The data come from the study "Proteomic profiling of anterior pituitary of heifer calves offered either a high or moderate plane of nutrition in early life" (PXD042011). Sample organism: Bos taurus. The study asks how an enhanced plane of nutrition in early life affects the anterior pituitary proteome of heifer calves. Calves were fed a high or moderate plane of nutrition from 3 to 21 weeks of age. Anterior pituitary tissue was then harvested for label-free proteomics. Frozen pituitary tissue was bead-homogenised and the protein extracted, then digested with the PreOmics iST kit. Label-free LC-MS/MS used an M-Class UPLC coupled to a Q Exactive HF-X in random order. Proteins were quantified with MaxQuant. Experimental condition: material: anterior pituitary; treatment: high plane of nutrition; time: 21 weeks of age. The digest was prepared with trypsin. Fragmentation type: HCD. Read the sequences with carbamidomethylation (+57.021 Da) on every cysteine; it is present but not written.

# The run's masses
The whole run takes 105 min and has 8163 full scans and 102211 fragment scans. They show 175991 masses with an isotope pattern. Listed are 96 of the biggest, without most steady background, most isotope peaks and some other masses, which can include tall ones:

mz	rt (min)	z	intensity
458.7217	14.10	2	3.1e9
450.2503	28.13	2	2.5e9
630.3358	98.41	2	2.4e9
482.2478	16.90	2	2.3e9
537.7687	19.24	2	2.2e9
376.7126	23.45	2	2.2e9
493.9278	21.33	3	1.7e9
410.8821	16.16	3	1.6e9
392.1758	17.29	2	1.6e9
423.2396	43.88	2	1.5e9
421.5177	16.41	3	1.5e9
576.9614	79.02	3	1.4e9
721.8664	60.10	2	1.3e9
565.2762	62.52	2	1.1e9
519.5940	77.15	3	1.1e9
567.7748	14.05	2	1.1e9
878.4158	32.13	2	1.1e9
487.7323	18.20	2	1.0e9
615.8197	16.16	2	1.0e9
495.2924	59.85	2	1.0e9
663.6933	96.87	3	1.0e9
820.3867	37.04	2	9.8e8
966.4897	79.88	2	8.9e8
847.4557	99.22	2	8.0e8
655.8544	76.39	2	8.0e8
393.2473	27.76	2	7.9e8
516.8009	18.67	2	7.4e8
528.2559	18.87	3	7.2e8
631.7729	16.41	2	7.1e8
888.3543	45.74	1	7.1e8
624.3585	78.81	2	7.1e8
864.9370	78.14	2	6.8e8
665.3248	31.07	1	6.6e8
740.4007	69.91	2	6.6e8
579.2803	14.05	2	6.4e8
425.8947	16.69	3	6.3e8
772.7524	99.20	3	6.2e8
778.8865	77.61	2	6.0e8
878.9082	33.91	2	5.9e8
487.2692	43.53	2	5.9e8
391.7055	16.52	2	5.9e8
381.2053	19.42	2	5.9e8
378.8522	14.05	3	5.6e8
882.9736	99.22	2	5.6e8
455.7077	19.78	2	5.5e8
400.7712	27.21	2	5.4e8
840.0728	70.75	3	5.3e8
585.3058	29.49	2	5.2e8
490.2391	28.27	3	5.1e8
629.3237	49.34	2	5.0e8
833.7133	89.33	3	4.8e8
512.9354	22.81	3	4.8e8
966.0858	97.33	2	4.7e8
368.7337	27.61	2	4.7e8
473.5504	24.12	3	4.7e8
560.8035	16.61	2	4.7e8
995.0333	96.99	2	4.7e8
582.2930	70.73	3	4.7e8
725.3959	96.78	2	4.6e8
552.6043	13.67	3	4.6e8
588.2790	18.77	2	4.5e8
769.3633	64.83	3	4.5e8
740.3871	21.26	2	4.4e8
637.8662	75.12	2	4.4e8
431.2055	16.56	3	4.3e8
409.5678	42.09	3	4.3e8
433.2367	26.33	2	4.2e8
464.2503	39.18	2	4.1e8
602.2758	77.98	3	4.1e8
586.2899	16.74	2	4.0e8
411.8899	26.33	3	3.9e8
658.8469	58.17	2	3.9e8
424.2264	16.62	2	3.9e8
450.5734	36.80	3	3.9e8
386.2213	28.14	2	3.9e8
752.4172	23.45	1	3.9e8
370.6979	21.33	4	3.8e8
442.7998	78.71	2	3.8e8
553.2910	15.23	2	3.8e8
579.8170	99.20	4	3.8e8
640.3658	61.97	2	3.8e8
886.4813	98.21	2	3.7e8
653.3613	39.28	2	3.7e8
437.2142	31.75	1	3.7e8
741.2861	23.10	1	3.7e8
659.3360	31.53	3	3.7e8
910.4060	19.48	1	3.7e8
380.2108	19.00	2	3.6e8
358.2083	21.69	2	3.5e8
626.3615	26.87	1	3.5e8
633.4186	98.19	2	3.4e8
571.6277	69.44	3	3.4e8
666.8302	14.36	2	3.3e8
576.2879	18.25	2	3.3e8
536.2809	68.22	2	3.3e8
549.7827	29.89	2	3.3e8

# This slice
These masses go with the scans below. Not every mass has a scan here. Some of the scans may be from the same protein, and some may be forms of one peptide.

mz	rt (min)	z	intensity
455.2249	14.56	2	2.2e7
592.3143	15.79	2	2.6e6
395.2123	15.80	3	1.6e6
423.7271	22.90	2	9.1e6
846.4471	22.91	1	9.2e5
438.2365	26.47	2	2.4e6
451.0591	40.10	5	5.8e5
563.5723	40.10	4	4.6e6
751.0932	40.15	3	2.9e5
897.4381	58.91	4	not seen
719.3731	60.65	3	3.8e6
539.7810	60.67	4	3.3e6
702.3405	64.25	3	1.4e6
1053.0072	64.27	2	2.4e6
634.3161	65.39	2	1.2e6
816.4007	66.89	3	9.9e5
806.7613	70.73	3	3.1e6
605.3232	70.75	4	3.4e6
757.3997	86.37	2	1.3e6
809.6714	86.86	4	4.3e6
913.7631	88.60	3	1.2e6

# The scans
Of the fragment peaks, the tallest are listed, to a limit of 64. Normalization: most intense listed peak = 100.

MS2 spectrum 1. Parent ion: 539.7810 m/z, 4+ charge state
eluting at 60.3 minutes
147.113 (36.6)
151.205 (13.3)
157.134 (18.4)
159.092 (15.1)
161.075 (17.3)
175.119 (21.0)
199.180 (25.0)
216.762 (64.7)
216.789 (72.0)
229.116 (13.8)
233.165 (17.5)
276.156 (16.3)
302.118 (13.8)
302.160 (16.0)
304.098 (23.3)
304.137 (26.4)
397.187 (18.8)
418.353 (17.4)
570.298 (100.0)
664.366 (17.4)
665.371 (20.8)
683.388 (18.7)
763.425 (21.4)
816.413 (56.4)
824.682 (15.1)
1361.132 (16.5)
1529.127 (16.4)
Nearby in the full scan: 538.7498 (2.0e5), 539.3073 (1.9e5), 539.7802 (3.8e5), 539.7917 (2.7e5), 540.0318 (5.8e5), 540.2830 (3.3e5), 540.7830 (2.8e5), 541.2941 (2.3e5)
Candidate: NRDLAIQLGMLDPAEKDEK (prob. 90%)
Protein: Peroxiredoxin-6 (PRDX6, O77834)
Fragment ions:
y1	147.113
y2	276.156
b5	570.298
b6-18	665.371
b6	683.388
y7	816.413

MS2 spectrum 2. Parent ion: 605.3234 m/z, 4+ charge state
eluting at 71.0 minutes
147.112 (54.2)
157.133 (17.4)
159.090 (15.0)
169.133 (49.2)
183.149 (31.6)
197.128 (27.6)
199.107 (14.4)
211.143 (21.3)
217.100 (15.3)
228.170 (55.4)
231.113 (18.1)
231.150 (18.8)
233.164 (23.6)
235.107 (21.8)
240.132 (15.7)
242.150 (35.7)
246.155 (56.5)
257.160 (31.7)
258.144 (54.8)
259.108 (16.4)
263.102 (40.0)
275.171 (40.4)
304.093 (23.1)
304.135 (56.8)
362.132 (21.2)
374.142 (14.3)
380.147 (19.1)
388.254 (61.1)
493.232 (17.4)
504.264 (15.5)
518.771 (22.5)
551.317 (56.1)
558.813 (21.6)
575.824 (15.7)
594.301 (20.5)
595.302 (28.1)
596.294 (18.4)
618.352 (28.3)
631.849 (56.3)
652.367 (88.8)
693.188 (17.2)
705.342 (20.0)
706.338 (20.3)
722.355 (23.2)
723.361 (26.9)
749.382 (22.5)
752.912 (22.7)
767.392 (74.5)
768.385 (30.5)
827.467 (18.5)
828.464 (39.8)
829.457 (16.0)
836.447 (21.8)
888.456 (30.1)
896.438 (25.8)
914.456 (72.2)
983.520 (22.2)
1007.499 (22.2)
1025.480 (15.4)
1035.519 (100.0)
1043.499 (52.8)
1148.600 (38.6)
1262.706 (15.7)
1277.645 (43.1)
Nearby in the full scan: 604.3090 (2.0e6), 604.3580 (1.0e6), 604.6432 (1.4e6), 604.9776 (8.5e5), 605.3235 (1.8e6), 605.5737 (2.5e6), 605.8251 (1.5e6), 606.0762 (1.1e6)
Candidate: KVPTVSRPYSFIEFDTYIQK (prob. 99%)
Protein: Vesicle-trafficking protein SEC22b (SEC22B, F1MLE8)
Fragment ions:
y1	147.112
VP-28 internal	169.133
VP internal	197.128
PT internal	199.107
b2-17	211.143
b2	228.170
SF internal	235.107
IQ internal	242.150
y2-18	257.160
y2-17	258.144
FD internal	263.102
y2	275.171
DTY-18 internal	362.132
DTY internal	380.147
y3	388.254
y4	551.317
b11(2+)	631.849
y5	652.367
y6-18	749.382
b13(2+)	752.912
y6	767.392
y7-18	896.438
y7	914.456
b17-17(2+)	1007.499
y8-18	1025.480
y8	1043.499

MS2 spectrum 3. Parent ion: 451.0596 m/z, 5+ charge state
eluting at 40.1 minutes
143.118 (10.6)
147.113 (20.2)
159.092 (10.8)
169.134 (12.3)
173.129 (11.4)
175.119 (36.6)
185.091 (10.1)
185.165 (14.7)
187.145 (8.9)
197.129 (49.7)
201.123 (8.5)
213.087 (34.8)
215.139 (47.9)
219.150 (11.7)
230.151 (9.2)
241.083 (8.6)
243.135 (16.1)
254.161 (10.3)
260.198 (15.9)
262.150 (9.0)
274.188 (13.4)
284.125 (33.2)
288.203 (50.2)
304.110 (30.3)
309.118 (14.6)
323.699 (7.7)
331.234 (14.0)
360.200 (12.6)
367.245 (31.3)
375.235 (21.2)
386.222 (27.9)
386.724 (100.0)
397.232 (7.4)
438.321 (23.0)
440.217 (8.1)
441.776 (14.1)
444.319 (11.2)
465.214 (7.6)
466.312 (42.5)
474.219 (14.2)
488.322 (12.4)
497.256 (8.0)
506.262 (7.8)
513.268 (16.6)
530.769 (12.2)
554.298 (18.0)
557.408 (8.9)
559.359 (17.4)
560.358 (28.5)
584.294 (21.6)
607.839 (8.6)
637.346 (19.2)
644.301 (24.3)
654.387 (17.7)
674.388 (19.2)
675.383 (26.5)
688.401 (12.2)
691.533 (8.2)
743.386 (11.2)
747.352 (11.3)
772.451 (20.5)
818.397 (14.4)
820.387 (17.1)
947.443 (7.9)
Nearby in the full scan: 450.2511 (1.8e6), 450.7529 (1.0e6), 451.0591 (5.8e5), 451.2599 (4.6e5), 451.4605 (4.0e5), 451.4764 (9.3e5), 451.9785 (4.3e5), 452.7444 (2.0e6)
Candidate: RPLVIEEVTPRPVQPHEVR (prob. 90%)
Protein: Quinone oxidoreductase-like protein 2 (A6QQF5)
Fragment ions:
y1	175.119
b2	254.161
y2	274.188
b3	367.245
a4	438.321
b4	466.312
y10(2+)	607.839
y5	637.346
Probable second peptide in the scan: TKPADMVIEAYSHGQR, 4+, precursor 451.48. Ions: b2 230.151, y3 360.200, y4 497.256, b5 513.268, y5 584.294, y6 747.352

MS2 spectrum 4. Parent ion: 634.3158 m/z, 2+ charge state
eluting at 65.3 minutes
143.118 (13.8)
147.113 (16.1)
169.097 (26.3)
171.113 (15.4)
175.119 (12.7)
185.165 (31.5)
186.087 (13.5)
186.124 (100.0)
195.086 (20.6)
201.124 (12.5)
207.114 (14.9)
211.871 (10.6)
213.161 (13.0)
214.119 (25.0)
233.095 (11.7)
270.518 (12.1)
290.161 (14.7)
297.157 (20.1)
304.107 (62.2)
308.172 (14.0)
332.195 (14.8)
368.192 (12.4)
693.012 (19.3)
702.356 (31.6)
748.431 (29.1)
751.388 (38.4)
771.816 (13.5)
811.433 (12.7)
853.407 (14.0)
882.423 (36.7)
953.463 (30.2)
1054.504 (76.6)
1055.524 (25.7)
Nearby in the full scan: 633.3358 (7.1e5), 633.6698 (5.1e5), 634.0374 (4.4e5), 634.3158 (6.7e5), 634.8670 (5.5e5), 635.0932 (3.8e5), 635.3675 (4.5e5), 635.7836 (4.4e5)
Candidate: NVTAMGLYWGR (prob. 99%)
Protein: a variant or close relative of Quinone oxidoreductase-like protein 2 (A6QQF5)
Fragment ions:
GL-28 internal	143.118
GL internal	171.113
y1	175.119
a2	186.124
VT internal	201.124
b2	214.119
b3-18	297.157
b4-18	368.192
y6	751.388
y7	882.423
y8	953.463
y9	1054.504

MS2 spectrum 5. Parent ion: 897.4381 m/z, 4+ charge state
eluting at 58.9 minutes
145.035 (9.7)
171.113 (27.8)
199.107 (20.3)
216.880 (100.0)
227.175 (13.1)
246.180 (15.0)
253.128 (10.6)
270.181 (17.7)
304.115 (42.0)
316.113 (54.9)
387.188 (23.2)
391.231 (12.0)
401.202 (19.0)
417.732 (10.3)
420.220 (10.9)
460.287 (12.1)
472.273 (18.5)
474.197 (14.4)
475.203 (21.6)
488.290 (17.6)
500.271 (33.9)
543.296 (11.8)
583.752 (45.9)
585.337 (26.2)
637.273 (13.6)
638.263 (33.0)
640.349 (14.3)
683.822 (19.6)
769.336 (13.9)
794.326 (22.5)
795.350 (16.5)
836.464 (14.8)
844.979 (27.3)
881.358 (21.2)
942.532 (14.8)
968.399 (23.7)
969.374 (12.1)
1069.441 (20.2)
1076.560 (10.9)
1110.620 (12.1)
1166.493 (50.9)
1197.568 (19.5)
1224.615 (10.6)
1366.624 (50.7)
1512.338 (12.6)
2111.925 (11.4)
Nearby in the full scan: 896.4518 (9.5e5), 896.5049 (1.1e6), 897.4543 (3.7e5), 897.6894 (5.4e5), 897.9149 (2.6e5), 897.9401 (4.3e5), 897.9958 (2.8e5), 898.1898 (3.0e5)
Candidate: ELSGLPSGPSAGSGPPPPPPGPPPPPVPTSSGSDDSASR (prob. 60%)
Protein: Adenylyl cyclase-associated protein 1 (CAP1, Q3SYV4), if the peptide is right
Fragment ions:
b4	387.188
PPPV internal	391.231
y4	420.220
PPPPV internal	488.290
b5	500.271
PPPPPG internal	543.296
y12(2+)	583.752
PPPPPV internal	585.337
y8	794.326
y9	881.358
y10	968.399
y11	1069.441
y12	1166.493
b14	1197.568

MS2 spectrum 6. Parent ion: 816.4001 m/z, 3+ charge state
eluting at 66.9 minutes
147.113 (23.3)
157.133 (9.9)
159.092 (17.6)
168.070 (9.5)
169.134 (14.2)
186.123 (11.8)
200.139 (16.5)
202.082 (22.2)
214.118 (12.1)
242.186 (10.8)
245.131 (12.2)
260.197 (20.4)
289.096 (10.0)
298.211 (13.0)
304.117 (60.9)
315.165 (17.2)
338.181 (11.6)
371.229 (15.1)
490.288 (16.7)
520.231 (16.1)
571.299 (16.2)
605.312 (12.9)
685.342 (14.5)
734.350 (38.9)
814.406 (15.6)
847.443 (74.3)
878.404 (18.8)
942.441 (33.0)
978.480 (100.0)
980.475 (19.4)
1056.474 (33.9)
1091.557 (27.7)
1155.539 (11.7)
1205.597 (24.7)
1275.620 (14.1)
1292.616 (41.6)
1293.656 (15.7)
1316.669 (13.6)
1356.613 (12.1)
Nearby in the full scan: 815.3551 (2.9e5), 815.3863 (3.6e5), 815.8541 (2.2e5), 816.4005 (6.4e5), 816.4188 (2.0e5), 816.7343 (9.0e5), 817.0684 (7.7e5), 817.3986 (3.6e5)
Candidate: WRVENQENVSNLMIEDTELK (prob. 99%)
Protein: Adenylyl cyclase-associated protein 1 (CAP1, Q3SYV4)
Fragment ions:
y1	147.113
immonium W	159.092
NV-28 internal	186.123
SN internal	202.082
NV internal	214.118
y2-18	242.186
LM internal	245.131
y2	260.197
SNL internal	315.165
y3-18	371.229
y4	490.288
b8-17(2+)	520.231
b4	571.299
y5	605.312
b5	685.342
y6	734.350
y7	847.443
b7	942.441
y8	978.480
b8	1056.474
y9	1091.557
b9	1155.539
y10	1205.597
y11-17	1275.620
y11	1292.616
b11	1356.613

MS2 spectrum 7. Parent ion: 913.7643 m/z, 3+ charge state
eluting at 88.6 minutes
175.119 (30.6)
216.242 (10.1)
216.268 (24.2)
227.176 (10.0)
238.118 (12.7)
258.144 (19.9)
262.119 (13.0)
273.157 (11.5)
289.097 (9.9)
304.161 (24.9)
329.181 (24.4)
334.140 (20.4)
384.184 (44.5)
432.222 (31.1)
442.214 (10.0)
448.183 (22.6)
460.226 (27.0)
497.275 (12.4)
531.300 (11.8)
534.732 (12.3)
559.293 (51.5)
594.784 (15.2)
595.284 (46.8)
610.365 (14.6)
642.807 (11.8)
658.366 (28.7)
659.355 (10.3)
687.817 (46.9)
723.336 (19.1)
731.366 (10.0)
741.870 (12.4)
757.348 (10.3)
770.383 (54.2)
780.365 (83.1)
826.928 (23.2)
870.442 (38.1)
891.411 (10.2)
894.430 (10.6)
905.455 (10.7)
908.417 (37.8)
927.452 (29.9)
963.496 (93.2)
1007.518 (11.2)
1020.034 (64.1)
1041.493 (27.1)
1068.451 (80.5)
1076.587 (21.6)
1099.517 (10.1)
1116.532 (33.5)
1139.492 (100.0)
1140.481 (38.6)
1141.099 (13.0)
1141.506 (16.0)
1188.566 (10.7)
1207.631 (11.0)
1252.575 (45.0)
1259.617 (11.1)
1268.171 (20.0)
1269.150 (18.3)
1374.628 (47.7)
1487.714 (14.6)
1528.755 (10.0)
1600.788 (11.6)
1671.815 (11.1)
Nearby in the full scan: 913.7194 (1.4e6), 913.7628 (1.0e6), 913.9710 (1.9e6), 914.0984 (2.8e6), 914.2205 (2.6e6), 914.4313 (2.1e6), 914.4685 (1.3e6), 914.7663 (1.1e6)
Candidate: VNVHFCGINFADILACQGQYQER (prob. 99%)
Protein: Quinone oxidoreductase-like protein 2 (A6QQF5)
Fragment ions:
y1	175.119
IL internal	227.176
NF internal	262.119
CQ internal	289.097
y2	304.161
FAD internal	334.140
y3	432.222
NFAD internal	448.183
y8(2+)	534.732
b10(2+)	594.784
y4	595.284
b12(2+)	687.817
y5	723.336
b6	757.348
y6	780.365
y7	908.417
b8	927.452
b9	1041.493
y8	1068.451
y9	1139.492
b10	1188.566
y10	1252.575
b12	1374.628
b13	1487.714
b14	1600.788
b15	1671.815
Probable second peptide in the scan: SGLAMVVNGSAEPSAQLLVSSIGVVGTAEENRGHSAR, 4+, precursor 913.47. Ions: b3 258.144, b4 329.181, b5 460.226, b6 559.293, b12 1116.532

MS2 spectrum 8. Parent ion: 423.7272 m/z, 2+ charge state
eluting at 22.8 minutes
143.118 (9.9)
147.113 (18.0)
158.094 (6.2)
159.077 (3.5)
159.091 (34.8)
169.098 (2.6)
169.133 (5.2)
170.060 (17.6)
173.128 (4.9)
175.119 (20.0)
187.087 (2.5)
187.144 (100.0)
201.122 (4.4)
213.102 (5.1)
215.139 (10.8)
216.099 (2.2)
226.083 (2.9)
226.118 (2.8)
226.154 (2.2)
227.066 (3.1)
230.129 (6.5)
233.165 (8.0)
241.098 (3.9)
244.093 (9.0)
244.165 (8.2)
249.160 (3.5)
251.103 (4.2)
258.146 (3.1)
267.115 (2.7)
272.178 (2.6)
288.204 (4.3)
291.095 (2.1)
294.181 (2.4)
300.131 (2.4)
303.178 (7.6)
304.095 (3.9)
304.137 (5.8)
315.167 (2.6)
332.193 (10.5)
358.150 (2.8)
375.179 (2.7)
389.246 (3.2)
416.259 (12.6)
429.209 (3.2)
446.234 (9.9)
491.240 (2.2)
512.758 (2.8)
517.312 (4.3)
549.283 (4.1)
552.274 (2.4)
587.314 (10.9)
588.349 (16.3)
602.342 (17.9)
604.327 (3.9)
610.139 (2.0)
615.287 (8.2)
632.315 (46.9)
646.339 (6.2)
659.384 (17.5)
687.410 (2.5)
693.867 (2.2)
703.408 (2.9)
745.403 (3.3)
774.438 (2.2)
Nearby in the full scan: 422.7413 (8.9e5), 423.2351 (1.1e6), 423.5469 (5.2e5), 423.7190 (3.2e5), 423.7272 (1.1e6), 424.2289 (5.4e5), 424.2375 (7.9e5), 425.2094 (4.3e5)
Candidate: TLWNGQK (prob. 98%)
Protein: Adenylyl cyclase-associated protein 1 (CAP1, Q3SYV4)
Fragment ions:
y1	147.113
immonium W	159.091
a2	187.144
b2	215.139
y2-17	258.146
NGQ internal	300.131
y3-17	315.167
y3	332.193
WNG internal	358.150
y4-17	429.209
y4	446.234
y5-17	615.287
y5	632.315
y6	745.403

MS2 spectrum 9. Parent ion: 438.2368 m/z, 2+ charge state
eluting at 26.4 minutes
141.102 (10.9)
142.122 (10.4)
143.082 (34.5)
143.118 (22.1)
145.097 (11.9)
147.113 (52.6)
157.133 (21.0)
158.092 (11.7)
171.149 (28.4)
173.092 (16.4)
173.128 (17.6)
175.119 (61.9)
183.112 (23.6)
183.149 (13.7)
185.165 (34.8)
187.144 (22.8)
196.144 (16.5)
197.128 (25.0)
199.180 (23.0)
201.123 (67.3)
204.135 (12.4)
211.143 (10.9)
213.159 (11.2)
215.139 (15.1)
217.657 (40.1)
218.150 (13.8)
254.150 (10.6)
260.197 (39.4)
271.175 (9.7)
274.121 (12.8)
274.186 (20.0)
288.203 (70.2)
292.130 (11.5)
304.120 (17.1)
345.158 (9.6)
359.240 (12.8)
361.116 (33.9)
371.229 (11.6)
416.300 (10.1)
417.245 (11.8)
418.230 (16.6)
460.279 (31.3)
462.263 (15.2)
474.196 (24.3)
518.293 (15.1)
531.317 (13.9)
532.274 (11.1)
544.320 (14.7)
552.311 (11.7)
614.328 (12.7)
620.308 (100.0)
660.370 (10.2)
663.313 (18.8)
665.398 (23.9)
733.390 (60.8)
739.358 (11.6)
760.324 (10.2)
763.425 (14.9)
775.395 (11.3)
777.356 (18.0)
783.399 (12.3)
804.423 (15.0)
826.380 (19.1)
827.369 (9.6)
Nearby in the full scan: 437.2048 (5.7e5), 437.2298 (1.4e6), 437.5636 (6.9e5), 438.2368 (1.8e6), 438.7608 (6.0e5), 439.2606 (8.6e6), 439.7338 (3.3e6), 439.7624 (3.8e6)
Candidate: AALCAELK (prob. 99%)
Protein: Quinone oxidoreductase-like protein 2 (A6QQF5)
Fragment ions:
b2	143.082
y1	147.113
y2	260.197
CAE internal	361.116
y3-18	371.229
y4	460.279
y5	620.308
y6	733.390
y7	804.423
Probable second peptide in the scan: VNMEDLR, 2+, precursor 438.72. Ions: y1 175.119, y2 288.203, b3 345.158, y4 532.274, y5 663.313, y6 777.356

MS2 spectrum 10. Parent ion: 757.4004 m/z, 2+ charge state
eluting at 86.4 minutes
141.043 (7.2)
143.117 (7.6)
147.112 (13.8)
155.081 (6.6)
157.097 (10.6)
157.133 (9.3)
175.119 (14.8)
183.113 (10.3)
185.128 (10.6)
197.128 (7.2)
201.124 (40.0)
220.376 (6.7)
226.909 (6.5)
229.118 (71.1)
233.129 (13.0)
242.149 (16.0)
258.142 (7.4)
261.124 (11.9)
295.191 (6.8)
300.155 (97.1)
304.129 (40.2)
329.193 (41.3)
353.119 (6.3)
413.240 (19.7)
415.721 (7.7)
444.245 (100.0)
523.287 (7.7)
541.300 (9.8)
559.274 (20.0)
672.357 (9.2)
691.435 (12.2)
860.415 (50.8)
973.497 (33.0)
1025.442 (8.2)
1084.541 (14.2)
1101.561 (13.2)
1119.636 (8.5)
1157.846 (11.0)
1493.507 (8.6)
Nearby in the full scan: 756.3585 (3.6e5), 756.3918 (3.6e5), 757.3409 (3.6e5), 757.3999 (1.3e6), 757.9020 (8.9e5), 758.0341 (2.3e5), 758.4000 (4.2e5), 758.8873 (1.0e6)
Candidate: DLAIQLGMLDPAEK (prob. 99%)
Protein: Peroxiredoxin-6 (PRDX6, O77834)
Fragment ions:
y1	147.112
LA-28 internal	157.133
LA internal	185.128
a2	201.124
b2	229.118
IQ internal	242.149
y2-18	258.142
b3	300.155
b4	413.240
y4	444.245
b5-18	523.287
b5	541.300
y5	559.274
y6	672.357
y8	860.415
y9	973.497
y10-17	1084.541
y10	1101.561

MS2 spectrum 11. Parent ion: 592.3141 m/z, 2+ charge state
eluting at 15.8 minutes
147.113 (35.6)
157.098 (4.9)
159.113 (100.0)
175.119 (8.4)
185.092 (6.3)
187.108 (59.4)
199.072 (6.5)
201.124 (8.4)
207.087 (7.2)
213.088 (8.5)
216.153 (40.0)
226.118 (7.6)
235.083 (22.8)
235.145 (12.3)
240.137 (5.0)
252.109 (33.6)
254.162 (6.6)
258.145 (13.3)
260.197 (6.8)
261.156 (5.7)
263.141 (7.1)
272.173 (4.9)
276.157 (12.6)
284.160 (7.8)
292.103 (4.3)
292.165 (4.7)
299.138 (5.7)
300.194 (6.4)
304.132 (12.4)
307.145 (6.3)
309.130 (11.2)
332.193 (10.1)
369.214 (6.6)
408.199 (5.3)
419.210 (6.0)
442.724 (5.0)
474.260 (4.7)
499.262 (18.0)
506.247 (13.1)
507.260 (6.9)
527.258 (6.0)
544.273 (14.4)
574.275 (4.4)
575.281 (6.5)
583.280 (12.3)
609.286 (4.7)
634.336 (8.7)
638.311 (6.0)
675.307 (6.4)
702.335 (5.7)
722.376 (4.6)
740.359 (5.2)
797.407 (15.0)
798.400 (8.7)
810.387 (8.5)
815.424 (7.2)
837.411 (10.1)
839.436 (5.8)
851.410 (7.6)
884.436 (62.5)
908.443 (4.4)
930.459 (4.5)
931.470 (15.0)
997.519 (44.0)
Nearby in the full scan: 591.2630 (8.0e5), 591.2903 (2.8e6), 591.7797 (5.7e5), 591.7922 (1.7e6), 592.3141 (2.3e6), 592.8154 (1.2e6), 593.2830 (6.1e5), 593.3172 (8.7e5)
Candidate: SVISYKTEEK (prob. 99%)
Protein: ATP synthase F(1) complex subunit gamma, mitochondrial (ATP5F1C, P05631)
Fragment ions:
y1	147.113
a2	159.113
b2	187.108
IS internal	201.124
y2-18	258.145
y2	276.157
YK internal	292.165
b3	300.194
b4-18	369.214
y7(2+)	442.724
y8(2+)	499.262
y4	506.247
y5	634.336
y6	797.407
y7	884.436
y8	997.519

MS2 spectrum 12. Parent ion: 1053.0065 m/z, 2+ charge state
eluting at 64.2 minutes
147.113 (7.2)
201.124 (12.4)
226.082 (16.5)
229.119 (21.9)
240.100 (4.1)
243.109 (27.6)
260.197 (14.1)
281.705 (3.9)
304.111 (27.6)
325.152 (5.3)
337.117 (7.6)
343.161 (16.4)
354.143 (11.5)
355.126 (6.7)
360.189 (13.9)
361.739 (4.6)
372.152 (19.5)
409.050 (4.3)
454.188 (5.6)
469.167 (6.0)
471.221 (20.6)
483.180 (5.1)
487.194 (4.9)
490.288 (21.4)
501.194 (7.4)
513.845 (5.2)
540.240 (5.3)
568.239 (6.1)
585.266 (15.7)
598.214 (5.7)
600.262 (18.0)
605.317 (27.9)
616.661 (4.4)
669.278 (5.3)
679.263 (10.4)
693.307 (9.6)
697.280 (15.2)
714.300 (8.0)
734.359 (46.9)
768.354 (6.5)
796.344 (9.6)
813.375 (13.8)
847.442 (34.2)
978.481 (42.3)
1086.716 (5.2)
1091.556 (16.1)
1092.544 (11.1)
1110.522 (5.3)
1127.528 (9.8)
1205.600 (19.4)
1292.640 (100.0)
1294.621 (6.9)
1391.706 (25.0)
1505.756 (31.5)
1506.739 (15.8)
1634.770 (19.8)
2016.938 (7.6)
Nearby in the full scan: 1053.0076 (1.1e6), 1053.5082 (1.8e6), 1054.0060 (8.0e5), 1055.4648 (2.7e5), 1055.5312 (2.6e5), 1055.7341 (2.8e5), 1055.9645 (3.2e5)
Against scan 6, this peptide measures about 342.18 Da lighter. Shared peaks include scan 6's y4, y5, y6, y7, y8, y9, y10 and y11. Moved by the same mass: that scan's b4 to 229.119 (b2 here), b5 to 343.161 (b3 here), b7 to 600.262 (b5 here), b8 to 714.300 (b6 here), b9 to 813.375 (b7 here).
Candidate: VENQENVSNLMIEDTELK (prob. 99%)
Protein: Adenylyl cyclase-associated protein 1 (CAP1, Q3SYV4)
Fragment ions:
y1	147.113
a2	201.124
b2	229.119
NQ internal	243.109
y2	260.197
b3-18	325.152
b3	343.161
ENQ-18 internal	354.143
ENQ internal	372.152
b4-17	454.188
b4	471.221
y4	490.288
ENQE internal	501.194
b5	600.262
y5	605.317
b6-17	697.280
b6	714.300
y6	734.359
b7-17	796.344
b7	813.375
y7	847.442
y8	978.481
y9	1091.556
b10-17	1110.522
b10	1127.528
y10	1205.600
y11	1292.640
y12	1391.706
y13	1505.756

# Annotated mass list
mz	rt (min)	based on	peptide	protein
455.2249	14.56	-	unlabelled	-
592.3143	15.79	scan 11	SVISYKTEEK	ATP5F1C
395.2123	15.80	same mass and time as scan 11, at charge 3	SVISYKTEEK	ATP5F1C
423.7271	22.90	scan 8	TLWNGQK	CAP1
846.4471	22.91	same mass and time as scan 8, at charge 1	TLWNGQK	CAP1
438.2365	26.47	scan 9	AALCAELK	Quinone oxidoreductase-like protein 2 (A6QQF5)
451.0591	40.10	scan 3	RPLVIEEVTPRPVQPHEVR	Quinone oxidoreductase-like protein 2 (A6QQF5)
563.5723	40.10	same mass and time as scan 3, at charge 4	RPLVIEEVTPRPVQPHEVR	Quinone oxidoreductase-like protein 2 (A6QQF5)
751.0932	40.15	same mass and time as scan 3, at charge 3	RPLVIEEVTPRPVQPHEVR	Quinone oxidoreductase-like protein 2 (A6QQF5)
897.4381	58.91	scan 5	ELSGLPSGPSAGSGPPPPPPGPPPPPVPTSSGSDDSASR (uncertain)	CAP1, if the peptide is right
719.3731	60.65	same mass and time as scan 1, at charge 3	NRDLAIQLGMLDPAEKDEK	PRDX6
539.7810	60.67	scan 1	NRDLAIQLGMLDPAEKDEK	PRDX6
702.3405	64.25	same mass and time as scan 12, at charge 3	VENQENVSNLMIEDTELK	CAP1
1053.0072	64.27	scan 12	VENQENVSNLMIEDTELK	CAP1
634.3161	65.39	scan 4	NVTAMGLYWGR	a variant or close relative of Quinone oxidoreductase-like protein 2 (A6QQF5)
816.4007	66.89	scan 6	WRVENQENVSNLMIEDTELK	CAP1
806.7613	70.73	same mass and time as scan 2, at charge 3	KVPTVSRPYSFIEFDTYIQK	SEC22B
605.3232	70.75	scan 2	KVPTVSRPYSFIEFDTYIQK	SEC22B
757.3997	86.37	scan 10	DLAIQLGMLDPAEK	PRDX6
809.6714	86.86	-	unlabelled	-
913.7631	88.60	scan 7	VNVHFCGINFADILACQGQYQER	Quinone oxidoreductase-like protein 2 (A6QQF5)

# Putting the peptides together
- Scans 1 and 10: 2 peptides of Peroxiredoxin-6 (PRDX6, O77834). These scans cover residues 107-125 of its 224 residues.
- Scans 3, 4, 7 and 9: 4 peptides of Quinone oxidoreductase-like protein 2 (A6QQF5) or of its close relatives.
- Scans 6, 8 and 12: 3 peptides of Adenylyl cyclase-associated protein 1 (CAP1, Q3SYV4). These scans cover residues 326-345 and 456-462 of its 472 residues. Scan 5 may belong here too.